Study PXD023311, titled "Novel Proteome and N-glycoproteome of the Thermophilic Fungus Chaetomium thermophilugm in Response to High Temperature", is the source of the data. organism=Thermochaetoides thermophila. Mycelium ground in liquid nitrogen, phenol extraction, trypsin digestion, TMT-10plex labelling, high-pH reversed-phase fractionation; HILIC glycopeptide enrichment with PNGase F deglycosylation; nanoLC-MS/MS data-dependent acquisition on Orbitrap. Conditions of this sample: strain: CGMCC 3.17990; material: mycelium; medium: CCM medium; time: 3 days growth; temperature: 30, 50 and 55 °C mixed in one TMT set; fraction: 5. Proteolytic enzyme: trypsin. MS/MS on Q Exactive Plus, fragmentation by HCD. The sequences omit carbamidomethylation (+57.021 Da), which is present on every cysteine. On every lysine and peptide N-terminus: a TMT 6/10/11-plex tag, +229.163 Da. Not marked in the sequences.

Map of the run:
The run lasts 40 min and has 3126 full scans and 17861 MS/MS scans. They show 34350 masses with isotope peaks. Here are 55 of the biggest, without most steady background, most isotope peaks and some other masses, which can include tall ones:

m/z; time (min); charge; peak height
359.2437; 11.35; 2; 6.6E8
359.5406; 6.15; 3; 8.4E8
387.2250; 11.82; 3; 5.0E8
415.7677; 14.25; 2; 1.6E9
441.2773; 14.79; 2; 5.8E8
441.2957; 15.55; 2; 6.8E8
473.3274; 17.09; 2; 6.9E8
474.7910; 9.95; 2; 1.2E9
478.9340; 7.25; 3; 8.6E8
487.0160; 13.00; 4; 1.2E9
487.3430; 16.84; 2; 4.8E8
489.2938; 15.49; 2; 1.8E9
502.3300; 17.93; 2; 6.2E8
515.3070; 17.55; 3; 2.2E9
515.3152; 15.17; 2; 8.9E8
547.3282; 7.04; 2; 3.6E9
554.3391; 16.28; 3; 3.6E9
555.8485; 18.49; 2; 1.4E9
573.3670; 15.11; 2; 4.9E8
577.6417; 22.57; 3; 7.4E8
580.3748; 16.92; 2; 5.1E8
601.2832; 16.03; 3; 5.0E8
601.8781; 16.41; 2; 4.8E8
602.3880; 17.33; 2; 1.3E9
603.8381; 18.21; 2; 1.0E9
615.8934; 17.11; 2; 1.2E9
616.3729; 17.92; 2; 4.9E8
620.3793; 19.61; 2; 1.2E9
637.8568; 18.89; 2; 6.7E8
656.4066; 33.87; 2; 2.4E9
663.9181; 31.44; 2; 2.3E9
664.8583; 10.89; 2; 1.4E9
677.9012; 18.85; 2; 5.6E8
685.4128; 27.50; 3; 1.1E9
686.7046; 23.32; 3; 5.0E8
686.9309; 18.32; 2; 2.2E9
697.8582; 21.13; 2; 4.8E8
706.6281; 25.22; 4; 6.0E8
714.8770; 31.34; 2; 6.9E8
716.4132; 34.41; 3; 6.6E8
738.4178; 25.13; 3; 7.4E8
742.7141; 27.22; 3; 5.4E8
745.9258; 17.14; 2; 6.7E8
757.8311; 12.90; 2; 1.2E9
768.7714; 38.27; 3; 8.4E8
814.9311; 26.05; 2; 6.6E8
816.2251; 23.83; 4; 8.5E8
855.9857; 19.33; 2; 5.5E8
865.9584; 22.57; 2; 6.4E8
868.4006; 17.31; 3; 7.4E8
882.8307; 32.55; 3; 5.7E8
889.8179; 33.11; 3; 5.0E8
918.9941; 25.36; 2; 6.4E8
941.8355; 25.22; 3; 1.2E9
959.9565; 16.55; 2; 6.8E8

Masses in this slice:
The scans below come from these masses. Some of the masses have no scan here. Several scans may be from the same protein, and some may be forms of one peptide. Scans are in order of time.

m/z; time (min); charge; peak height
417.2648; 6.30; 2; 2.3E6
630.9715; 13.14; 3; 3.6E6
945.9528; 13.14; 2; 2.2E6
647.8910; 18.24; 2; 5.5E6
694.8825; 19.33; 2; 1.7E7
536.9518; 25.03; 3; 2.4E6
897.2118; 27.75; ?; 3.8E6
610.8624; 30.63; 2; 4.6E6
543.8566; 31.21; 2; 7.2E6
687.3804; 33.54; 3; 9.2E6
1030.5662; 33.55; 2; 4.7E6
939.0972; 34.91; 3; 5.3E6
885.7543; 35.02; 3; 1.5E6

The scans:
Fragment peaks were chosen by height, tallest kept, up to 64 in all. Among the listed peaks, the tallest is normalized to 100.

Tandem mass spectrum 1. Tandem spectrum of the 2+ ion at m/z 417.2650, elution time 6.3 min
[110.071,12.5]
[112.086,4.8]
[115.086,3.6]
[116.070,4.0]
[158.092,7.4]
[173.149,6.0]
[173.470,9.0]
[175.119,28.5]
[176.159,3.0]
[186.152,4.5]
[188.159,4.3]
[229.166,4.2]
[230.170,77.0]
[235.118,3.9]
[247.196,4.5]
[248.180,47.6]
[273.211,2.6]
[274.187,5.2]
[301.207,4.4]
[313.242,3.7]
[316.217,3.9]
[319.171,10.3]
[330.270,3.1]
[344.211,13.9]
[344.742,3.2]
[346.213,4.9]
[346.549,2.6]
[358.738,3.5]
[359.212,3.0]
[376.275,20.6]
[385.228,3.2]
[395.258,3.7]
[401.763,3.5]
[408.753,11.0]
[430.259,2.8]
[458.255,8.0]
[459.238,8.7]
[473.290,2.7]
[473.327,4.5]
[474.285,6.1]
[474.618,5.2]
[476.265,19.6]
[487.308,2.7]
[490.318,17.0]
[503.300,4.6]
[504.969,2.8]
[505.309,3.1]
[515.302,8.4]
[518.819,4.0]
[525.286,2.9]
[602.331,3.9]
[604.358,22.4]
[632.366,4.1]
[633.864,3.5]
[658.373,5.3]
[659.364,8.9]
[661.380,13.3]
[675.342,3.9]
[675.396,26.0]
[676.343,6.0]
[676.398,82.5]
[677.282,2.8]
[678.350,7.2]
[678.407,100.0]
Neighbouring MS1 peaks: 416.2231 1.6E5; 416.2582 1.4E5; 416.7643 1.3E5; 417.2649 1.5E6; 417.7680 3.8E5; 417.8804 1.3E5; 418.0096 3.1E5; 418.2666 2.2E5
Explained peaks: none
Candidate sequences: no peptide assigned

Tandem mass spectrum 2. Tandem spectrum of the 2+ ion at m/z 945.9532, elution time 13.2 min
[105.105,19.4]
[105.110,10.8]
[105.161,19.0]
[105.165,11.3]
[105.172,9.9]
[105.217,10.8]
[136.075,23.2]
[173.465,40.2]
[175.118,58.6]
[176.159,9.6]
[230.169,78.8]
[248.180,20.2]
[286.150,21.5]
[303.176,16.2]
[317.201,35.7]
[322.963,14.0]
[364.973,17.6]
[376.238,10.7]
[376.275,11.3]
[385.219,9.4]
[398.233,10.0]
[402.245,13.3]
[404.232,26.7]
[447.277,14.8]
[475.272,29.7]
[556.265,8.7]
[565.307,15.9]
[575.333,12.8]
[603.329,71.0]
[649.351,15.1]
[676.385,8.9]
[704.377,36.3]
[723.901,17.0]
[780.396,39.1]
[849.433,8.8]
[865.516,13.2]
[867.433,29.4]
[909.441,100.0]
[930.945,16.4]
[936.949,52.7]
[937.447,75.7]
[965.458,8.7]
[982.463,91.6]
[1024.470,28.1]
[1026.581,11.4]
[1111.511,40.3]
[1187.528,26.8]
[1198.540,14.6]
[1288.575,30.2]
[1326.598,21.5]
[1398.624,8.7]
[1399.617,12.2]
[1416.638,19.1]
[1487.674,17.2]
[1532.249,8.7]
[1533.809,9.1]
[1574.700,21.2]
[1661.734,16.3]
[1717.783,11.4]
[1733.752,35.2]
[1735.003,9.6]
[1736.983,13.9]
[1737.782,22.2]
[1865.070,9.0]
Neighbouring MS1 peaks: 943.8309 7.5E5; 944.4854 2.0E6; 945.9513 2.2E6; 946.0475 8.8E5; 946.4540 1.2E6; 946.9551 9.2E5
Explained peaks:
136.075 → imm(Y)
175.118 → y1+
230.169 → whole tag
286.150 → y2-NH3+
303.176 → y2+
317.201 → b1+
376.238 → a2+
385.219 → y3-NH3+
402.245 → y3+
404.232 → b2+
447.277 → a3+
475.272 → b3+
565.307 → y4+
575.333 → a4+
603.329 → b4+
676.385 → a5+
704.377 → b5+
780.396 → y6+
849.433 → b6-H2O+
867.433 → b6+
909.441 → y7+
936.949 → precursor-H2O++
937.447 → precursor-NH3++
982.463 → b7+
1024.470 → y8+
1111.511 → b8+
1187.528 → y9+
1198.540 → b9+
1288.575 → y10+
1326.598 → b10+
1398.624 → y11-H2O+
1399.617 → y11-NH3+
1416.638 → y11+
1487.674 → y12+
1574.700 → y13+
Candidate sequences:
* SSAQTYDESQYVQR, probability 99%
From: Uncharacterized protein (CTHT_0046680, G0S9Q0, Chaetomium thermophilum)

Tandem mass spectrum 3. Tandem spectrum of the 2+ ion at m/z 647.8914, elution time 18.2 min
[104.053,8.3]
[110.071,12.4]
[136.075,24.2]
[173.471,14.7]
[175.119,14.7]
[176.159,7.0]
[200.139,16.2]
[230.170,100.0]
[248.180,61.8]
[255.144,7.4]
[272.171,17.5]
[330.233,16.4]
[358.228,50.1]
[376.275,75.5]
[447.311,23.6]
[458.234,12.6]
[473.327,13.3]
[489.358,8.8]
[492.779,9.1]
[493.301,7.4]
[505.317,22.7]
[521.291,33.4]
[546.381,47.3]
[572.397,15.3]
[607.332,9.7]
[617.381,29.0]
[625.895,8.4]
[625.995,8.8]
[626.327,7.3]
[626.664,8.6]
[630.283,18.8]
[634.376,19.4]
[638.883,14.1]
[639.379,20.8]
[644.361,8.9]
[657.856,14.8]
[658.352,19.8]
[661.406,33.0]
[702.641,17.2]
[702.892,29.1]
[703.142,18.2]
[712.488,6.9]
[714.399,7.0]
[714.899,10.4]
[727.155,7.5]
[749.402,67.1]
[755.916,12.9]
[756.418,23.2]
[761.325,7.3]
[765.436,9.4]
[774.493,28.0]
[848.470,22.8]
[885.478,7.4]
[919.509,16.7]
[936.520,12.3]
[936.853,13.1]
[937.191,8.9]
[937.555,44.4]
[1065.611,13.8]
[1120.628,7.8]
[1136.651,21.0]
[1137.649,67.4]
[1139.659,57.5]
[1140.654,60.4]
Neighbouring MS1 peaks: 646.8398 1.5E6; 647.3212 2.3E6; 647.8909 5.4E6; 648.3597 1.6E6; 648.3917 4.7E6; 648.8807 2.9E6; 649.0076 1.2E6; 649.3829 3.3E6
Explained peaks:
136.075 → imm(Y)
230.170 → whole tag
330.233 → a1+
358.228 → b1+
376.275 → y1+
447.311 → y2+
493.301 → a2+
521.291 → b2+
546.381 → y3+
634.376 → b3+
638.883 → precursor-H2O++
639.379 → precursor-NH3++
661.406 → y4+
749.402 → b4+
774.493 → y5+
848.470 → b5+
919.509 → b6+
937.555 → y6+
Candidate sequences:
* QYIDVAK, probability 99%
From: COP9 signalosome complex subunit 1 (CTHT_0024380, G0S5D1, Chaetomium thermophilum)

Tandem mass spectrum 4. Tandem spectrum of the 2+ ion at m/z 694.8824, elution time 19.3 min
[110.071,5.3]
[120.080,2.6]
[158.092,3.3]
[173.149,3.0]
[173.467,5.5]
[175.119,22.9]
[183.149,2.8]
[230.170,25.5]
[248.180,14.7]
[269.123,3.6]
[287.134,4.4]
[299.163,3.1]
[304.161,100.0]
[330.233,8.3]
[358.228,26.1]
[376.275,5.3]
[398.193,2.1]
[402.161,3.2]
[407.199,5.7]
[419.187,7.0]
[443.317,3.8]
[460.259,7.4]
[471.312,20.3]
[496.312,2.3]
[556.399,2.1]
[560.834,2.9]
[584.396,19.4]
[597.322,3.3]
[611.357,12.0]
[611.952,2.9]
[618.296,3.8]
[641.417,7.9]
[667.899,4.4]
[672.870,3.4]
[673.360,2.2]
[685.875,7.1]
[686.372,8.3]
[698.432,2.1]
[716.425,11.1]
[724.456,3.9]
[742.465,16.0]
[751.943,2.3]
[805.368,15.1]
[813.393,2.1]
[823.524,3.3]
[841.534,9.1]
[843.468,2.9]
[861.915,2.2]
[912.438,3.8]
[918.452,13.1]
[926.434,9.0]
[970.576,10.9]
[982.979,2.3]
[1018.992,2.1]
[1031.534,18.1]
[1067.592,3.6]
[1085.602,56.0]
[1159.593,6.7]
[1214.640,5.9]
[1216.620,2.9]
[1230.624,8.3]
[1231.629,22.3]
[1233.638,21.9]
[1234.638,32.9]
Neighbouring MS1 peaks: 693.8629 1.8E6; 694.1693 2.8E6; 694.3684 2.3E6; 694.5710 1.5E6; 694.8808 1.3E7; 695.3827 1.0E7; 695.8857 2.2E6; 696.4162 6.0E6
Explained peaks:
158.092 → y1-NH3+
175.119 → y1+
230.170 → whole tag
287.134 → y2-NH3+
304.161 → y2+
330.233 → a1+
358.228 → b1+
402.161 → y3-NH3+
419.187 → y3+
443.317 → a2+
471.312 → b2+
556.399 → a3+
584.396 → b3+
641.417 → b4+
685.875 → precursor-H2O++
686.372 → precursor-NH3++
724.456 → b5-H2O+
742.465 → b5+
805.368 → y7+
823.524 → b6-H2O+
841.534 → b6+
918.452 → y8+
970.576 → b7+
1031.534 → y9+
1067.592 → b8-H2O+
1085.602 → b8+
1214.640 → b9+
Candidate sequences:
* QLLGTVEDER, probability 99%
From: Chalcone isomerase-like protein (CTHT_0068870, G0SH64, Chaetomium thermophilum)

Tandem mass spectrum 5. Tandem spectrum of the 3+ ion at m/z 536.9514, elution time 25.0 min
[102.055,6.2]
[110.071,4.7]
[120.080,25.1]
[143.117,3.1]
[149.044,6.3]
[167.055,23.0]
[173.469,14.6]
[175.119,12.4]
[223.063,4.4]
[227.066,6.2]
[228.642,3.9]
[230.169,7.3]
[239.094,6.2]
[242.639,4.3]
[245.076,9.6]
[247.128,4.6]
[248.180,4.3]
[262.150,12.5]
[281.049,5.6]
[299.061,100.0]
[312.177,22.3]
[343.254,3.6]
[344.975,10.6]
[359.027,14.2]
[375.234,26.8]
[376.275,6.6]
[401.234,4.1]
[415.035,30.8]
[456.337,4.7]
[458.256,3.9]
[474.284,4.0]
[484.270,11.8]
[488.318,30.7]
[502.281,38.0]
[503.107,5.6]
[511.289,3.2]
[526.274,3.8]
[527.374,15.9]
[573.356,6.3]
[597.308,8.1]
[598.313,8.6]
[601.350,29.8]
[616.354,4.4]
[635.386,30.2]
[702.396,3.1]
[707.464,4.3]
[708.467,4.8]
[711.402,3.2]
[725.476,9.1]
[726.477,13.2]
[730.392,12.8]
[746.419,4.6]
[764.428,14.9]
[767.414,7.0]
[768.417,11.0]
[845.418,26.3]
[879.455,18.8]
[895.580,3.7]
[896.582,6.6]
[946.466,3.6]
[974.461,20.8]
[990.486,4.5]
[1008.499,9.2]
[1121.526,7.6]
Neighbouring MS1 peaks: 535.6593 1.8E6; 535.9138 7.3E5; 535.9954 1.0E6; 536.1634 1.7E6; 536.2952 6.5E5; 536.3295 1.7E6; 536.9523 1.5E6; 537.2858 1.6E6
Explained peaks:
102.055 → imm(E)
120.080 → imm(F)
175.119 → y1+
227.066 → internal-ED-H2O
230.169 → whole tag
245.076 → internal-ED
262.150 → y2+
375.234 → y3+
401.234 → b2+
474.284 → a3+
484.270 → b3-H2O+
488.318 → y4+
502.281 → b3+
573.356 → a4+
601.350 → b4+
635.386 → y5+
702.396 → a5+
730.392 → b5+
746.419 → y6-H2O+
764.428 → y6+
845.418 → b6+
879.455 → y7+
946.466 → a7+
974.461 → b7+
990.486 → y8-H2O+
1008.499 → y8+
1121.526 → b8+
Candidate sequences:
* NGTVEDEFLLSR, probability 99%
From: Guanine nucleotide exchange factor synembryn-like protein (CTHT_0058870, G0SCZ0, Chaetomium thermophilum)
Likely also present: LLAPTIGIAVDHR/3 at m/z 535.66, with y2+ 312.177, b2+ 456.337, y4+ 526.274, b3+ 527.374, y5+ 597.308, b5+ 725.476, y7+ 767.414, b7+ 895.580

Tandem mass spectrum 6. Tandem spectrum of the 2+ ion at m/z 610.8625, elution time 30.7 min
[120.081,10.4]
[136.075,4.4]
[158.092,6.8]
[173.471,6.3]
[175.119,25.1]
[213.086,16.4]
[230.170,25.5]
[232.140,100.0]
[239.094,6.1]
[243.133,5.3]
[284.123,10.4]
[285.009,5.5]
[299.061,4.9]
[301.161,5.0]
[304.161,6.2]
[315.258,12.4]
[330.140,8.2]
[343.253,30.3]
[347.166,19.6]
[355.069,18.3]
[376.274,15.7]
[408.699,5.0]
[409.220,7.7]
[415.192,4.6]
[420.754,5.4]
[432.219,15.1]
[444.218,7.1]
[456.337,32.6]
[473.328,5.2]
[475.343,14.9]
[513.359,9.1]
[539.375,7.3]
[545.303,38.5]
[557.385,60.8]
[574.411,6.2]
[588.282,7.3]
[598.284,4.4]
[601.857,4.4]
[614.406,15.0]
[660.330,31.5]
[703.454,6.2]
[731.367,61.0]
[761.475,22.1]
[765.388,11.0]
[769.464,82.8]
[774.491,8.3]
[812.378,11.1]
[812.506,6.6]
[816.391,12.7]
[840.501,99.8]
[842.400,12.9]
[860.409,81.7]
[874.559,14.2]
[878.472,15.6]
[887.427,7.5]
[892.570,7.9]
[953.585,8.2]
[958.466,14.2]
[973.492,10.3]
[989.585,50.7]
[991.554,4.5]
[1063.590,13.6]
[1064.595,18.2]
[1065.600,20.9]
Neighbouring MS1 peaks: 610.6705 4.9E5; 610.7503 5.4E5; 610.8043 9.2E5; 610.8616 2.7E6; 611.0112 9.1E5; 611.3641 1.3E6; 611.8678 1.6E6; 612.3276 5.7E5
Explained peaks:
120.081 → imm(F)
158.092 → y1-NH3+
175.119 → y1+
230.170 → whole tag
232.140 → y2+
304.161 → y5++
315.258 → a1+
330.140 → y3-NH3+
343.253 → b1+
347.166 → y3+
456.337 → b2+
513.359 → b3+
601.857 → precursor-H2O++
614.406 → b4+
761.475 → b5+
765.388 → y7+
874.559 → b6+
878.472 → y8+
989.585 → b7+
Candidate sequences:
* LLGTFLN[Deamidated]GR, probability 99%
From: Choline kinase-like protein (CTHT_0014200, G0S1N1, Chaetomium thermophilum)

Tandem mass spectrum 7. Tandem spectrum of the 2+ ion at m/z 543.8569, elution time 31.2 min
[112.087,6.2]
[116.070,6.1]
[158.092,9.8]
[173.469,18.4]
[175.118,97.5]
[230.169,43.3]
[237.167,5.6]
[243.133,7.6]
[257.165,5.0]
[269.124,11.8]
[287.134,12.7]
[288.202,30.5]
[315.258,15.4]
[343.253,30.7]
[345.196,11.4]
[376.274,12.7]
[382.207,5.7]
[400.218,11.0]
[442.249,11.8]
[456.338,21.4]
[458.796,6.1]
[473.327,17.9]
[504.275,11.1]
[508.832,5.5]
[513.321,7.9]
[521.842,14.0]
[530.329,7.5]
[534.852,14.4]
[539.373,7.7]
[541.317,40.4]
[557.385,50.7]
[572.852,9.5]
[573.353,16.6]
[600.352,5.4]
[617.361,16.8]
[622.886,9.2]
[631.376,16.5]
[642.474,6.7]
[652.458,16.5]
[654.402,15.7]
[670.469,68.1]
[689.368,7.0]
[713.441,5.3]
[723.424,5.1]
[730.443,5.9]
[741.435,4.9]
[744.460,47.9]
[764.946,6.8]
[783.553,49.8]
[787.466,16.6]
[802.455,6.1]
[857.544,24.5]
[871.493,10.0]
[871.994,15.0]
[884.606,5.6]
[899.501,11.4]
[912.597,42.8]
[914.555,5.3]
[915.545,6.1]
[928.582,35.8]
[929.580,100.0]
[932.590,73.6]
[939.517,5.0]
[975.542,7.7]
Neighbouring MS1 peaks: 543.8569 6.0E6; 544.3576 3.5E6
Explained peaks:
112.087 → imm(R-NH3)
158.092 → y1-NH3+
175.118 → y1+
230.169 → whole tag
243.133 → internal-LE
287.134 → y2-NH3+
315.258 → a1+
343.253 → b1+
400.218 → y3-NH3+
456.338 → b2+
530.329 → y4+
534.852 → precursor-H2O++
539.373 → b3-H2O+
557.385 → b3+
631.376 → y5+
642.474 → a4+
652.458 → b4-H2O+
670.469 → b4+
744.460 → y6+
783.553 → b5+
884.606 → a6+
912.597 → b6+
Candidate sequences:
* LLTILER, probability 50%
* LITLLER, probability 50%
From: PAN2-PAN3 deadenylation complex subunit PAN3 (PAN3, G0S0Y3, Chaetomium thermophilum)
Likely also present: DPVLSTGLLTDLR/3 at m/z 543.65, with y2+ 288.202, b2+ 442.249, y4+ 504.275, b3+ 541.317, y5+ 617.361, b4+ 654.402, y6+ 730.443, b5+ 741.435, y7+ 787.466, b7+ 899.501, y9+ 975.542

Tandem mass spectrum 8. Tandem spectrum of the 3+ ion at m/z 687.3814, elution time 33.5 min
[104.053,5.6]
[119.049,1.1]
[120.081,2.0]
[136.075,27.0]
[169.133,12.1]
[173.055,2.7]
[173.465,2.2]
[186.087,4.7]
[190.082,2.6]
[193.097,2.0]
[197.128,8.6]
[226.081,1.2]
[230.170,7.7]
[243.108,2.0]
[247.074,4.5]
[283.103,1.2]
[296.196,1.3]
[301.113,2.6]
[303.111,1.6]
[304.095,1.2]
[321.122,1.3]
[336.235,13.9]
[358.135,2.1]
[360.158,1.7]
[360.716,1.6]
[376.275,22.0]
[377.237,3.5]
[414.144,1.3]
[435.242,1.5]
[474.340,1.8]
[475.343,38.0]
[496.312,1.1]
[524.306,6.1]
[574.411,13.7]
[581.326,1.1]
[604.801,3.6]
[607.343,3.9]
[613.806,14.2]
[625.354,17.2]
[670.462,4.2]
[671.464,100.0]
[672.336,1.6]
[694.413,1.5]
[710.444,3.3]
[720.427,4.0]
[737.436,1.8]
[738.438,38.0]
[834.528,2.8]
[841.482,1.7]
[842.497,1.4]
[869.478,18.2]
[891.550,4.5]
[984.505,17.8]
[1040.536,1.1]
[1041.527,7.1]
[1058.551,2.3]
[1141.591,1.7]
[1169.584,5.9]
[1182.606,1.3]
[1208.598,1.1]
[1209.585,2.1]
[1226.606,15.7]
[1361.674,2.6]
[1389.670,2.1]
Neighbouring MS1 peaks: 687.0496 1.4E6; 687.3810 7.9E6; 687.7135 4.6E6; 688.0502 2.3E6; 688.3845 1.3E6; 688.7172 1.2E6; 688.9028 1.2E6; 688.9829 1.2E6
Explained peaks:
104.053 → imm(M)
120.081 → imm(F)
136.075 → imm(Y)
169.133 → internal-PV-CO
173.055 → internal-DG
186.087 → internal-GQ
197.128 → internal-PV
230.170 → whole tag
243.108 → internal-GQG
247.074 → internal-MD
296.196 → internal-PVV
301.113 → internal-DGQ
304.095 → internal-MDG
336.235 → y4++
358.135 → internal-DGQG
360.158 → internal-LMD
376.275 → y1+
377.237 → b1+
475.343 → y2+
496.312 → a2+
524.306 → b2+
574.411 → y3+
607.343 → b3-H2O+
625.354 → b3+
671.464 → y4+
710.444 → a4+
720.427 → b4-H2O+
738.438 → b4+
834.528 → y5+
841.482 → a5+
869.478 → b5+
891.550 → y6+
984.505 → b6+
1041.527 → b7+
1141.591 → a8+
1169.584 → b8+
1208.598 → b9-H2O+
1209.585 → b9-NH3+
1226.606 → b9+
1361.674 → a10+
1389.670 → b10+
Candidate sequences:
* FFTLMDGQGYPVVK, probability 99%
From: COP9 signalosome complex subunit 1 (CTHT_0024380, G0S5D1, Chaetomium thermophilum)

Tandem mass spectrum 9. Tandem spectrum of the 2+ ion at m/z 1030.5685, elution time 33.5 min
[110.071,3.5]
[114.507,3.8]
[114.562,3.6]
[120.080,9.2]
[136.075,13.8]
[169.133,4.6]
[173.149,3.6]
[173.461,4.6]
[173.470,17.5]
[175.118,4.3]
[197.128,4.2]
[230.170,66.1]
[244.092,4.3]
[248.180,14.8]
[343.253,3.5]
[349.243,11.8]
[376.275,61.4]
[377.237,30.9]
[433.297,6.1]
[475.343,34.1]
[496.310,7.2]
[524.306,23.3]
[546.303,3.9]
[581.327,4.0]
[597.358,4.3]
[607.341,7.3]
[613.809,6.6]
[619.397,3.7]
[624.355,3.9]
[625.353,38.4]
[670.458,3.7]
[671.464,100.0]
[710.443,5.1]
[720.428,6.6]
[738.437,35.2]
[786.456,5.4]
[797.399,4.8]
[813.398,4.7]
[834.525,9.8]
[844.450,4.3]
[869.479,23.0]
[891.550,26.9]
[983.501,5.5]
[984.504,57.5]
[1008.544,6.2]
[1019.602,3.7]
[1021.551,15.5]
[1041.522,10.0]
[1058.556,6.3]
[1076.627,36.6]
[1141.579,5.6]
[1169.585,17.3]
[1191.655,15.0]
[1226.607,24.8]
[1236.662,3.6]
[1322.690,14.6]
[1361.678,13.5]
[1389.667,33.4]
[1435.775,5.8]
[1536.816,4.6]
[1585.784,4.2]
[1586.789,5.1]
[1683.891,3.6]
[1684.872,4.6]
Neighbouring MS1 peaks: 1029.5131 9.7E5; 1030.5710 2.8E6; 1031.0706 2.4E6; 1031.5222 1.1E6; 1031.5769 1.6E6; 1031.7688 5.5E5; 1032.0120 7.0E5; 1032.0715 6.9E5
The same neutral mass as scan 8, at another charge and at about the same time. Recurring here: that scan's b8+, b9+, b10+, y1+, y2+, y4+, y5+ and y6+.
Explained peaks:
120.080 → imm(F)
136.075 → imm(Y)
169.133 → internal-PV-CO
197.128 → internal-PV
230.170 → whole tag
349.243 → a1+
376.275 → y1+
377.237 → b1+
475.343 → y2+
496.310 → a2+
524.306 → b2+
597.358 → a3+
607.341 → b3-H2O+
625.353 → b3+
671.464 → y4+
710.443 → a4+
720.428 → b4-H2O+
738.437 → b4+
834.525 → y5+
869.479 → b5+
891.550 → y6+
984.504 → b6+
1019.602 → y7+
1021.551 → precursor-H2O++
1041.522 → b7+
1076.627 → y8+
1169.585 → b8+
1191.655 → y9+
1226.607 → b9+
1322.690 → y10+
1361.678 → a10+
1389.667 → b10+
1435.775 → y11+
1536.816 → y12+
1585.784 → b12+
1586.789 → b12+ isotope
1683.891 → y13+
Candidate sequences:
* FFTLMDGQGYPVVK, probability 99%
From: COP9 signalosome complex subunit 1 (CTHT_0024380, G0S5D1, Chaetomium thermophilum)

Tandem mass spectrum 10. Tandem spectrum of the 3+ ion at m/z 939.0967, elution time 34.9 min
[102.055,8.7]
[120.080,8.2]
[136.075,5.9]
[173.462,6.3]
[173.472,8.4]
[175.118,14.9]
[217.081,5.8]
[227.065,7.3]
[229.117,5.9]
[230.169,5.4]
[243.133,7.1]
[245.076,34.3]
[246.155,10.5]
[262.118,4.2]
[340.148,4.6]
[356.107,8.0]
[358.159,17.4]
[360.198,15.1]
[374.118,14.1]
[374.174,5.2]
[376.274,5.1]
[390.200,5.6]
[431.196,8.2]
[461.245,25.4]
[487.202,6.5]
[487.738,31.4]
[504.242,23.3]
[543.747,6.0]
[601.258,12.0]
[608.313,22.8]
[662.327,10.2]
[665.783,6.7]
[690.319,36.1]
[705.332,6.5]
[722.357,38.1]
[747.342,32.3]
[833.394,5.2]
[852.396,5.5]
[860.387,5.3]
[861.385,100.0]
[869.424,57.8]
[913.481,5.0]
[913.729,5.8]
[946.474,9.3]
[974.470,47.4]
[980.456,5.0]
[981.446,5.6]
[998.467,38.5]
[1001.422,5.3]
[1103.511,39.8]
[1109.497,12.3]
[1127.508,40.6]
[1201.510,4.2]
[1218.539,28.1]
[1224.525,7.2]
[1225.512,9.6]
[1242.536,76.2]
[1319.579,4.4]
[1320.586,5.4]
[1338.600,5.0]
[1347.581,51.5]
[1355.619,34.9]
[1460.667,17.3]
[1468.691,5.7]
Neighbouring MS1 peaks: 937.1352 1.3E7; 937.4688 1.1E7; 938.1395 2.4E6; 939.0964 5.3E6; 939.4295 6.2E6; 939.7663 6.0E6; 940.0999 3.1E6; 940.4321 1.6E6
Explained peaks:
102.055 → imm(E)
120.080 → imm(F)
175.118 → y1+
217.081 → internal-ED-CO
227.065 → internal-ED-H2O
229.117 → internal-LD
230.169 → whole tag
243.133 → internal-LE
245.076 → internal-ED
246.155 → y2+
262.118 → internal-FN
340.148 → internal-LED-H2O
356.107 → internal-EDE-H2O
358.159 → internal-LED
360.198 → y3+
374.118 → internal-EDE
390.200 → b1+
461.245 → y4+
487.202 → internal-LEDE
504.242 → b2+
608.313 → y5+
662.327 → a3+
690.319 → b3+
705.332 → y6-NH3+
722.357 → y6+
747.342 → b4+
833.394 → a5+
852.396 → y7-NH3+
861.385 → b5+
869.424 → y7+
946.474 → a6+
974.470 → b6+
980.456 → y8-H2O+
981.446 → y8-NH3+
998.467 → y8+
1103.511 → b7+
1109.497 → y9-H2O+
1127.508 → y9+
1201.510 → b8-NH3+
1218.539 → b8+
1224.525 → y10-H2O+
1225.512 → y10-NH3+
1242.536 → y10+
1319.579 → a9+
1320.586 → a9+ isotope
1338.600 → y11-NH3+
1347.581 → b9+
1355.619 → y11+
1460.667 → b10+
1468.691 → y12+
Candidate sequences:
* CNWGNLEDELLDEEFNFTNAR, probability 99%
From: Hyaluronan/mRNA-binding protein domain-containing protein (CTHT_0063180, G0SEB7, Chaetomium thermophilum)

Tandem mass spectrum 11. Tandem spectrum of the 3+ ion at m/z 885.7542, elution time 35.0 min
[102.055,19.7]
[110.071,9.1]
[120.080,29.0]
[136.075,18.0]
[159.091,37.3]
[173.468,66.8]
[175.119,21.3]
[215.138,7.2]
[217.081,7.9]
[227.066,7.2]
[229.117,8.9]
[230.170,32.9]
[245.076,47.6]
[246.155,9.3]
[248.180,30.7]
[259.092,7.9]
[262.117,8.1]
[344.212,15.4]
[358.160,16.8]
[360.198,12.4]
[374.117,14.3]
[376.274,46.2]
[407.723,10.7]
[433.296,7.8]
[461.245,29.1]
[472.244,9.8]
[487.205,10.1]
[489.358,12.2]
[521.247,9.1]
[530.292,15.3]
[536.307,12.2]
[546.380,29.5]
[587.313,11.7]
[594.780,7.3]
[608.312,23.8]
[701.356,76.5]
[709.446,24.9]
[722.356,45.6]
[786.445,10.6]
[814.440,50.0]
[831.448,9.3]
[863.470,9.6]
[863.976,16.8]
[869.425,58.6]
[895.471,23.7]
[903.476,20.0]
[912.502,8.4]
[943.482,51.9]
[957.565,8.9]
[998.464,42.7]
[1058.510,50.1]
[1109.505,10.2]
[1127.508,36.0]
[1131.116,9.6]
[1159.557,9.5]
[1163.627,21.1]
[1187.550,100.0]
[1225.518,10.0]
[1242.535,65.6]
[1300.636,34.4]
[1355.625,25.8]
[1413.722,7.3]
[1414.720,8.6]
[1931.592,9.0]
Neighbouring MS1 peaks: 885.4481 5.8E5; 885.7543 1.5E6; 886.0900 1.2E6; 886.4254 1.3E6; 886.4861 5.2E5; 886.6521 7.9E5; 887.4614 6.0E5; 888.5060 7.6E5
Against scan 10, the neutral mass is about 160.03 Da lighter. Shared peaks include scan 10's y4+, y5+, y6+, y7+, y8+, y9+, y10+ and y11+. Shifted by that mass: scan 10's b2+ to 344.212 (b1+ here), b3+ to 530.292 (b2+ here), b4+ to 587.313 (b3+ here), b5+ to 701.356 (b4+ here), b6+ to 814.440 (b5+ here).
Explained peaks:
102.055 → imm(E)
120.080 → imm(F)
159.091 → imm(W)
175.119 → y1+
217.081 → internal-ED-CO
227.066 → internal-ED-H2O
229.117 → internal-LD
230.170 → whole tag
245.076 → internal-ED
246.155 → y2+
259.092 → internal-EE
262.117 → internal-FN
344.212 → b1+
358.160 → internal-LED
360.198 → y3+
374.117 → internal-EDE
461.245 → y4+
487.205 → internal-LEDE
530.292 → b2+
587.313 → b3+
608.312 → y5+
701.356 → b4+
722.356 → y6+
786.445 → a5+
814.440 → b5+
869.425 → y7+
943.482 → b6+
998.464 → y8+
1058.510 → b7+
1109.505 → y9-H2O+
1127.508 → y9+
1159.557 → a8+
1187.550 → b8+
1225.518 → y10-NH3+
1242.535 → y10+
1300.636 → b9+
1355.625 → y11+
1413.722 → b10+
1414.720 → b10+ isotope
Candidate sequences:
* NWGNLEDELLDEEFNFTNAR, probability 99%
From: Hyaluronan/mRNA-binding protein domain-containing protein (CTHT_0063180, G0SEB7, Chaetomium thermophilum)

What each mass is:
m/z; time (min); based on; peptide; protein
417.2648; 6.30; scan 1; not assigned; -
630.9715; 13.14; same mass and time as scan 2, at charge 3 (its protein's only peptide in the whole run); SSAQTYDESQYVQR; Uncharacterized protein (G0S9Q0) (rests on one peptide)
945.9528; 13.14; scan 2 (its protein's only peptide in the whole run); SSAQTYDESQYVQR; Uncharacterized protein (G0S9Q0) (rests on one peptide)
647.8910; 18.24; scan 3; QYIDVAK; COP9 signalosome complex subunit 1 (G0S5D1)
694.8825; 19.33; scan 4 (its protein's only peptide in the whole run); QLLGTVEDER; Chalcone isomerase-like protein (G0SH64) (rests on one peptide)
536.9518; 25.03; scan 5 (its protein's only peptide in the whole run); NGTVEDEFLLSR; Guanine nucleotide exchange factor synembryn-like protein (G0SCZ0) (rests on one peptide)
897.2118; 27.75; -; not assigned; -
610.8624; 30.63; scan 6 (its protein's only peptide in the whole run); LLGTFLN[Deamidated]GR; Choline kinase-like protein (G0S1N1) (rests on one peptide)
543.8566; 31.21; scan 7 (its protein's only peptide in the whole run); LLTILER (I or L uncertain); PAN3 (rests on one peptide)
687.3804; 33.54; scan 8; FFTLMDGQGYPVVK; COP9 signalosome complex subunit 1 (G0S5D1)
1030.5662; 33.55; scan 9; FFTLMDGQGYPVVK; COP9 signalosome complex subunit 1 (G0S5D1)
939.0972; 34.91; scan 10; CNWGNLEDELLDEEFNFTNAR; Hyaluronan/mRNA-binding protein domain-containing protein (G0SEB7)
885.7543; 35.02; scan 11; NWGNLEDELLDEEFNFTNAR; Hyaluronan/mRNA-binding protein domain-containing protein (G0SEB7)

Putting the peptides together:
- Scans 3, 8 and 9: 2 peptides of COP9 signalosome complex subunit 1 (CTHT_0024380, G0S5D1, Chaetomium thermophilum). These scans cover residues 8-21 and 165-171 of its 458 residues.
- Scans 10 and 11: 2 peptides of Hyaluronan/mRNA-binding protein domain-containing protein (CTHT_0063180, G0SEB7, Chaetomium thermophilum). These scans cover residues 134-154 of its 207 residues.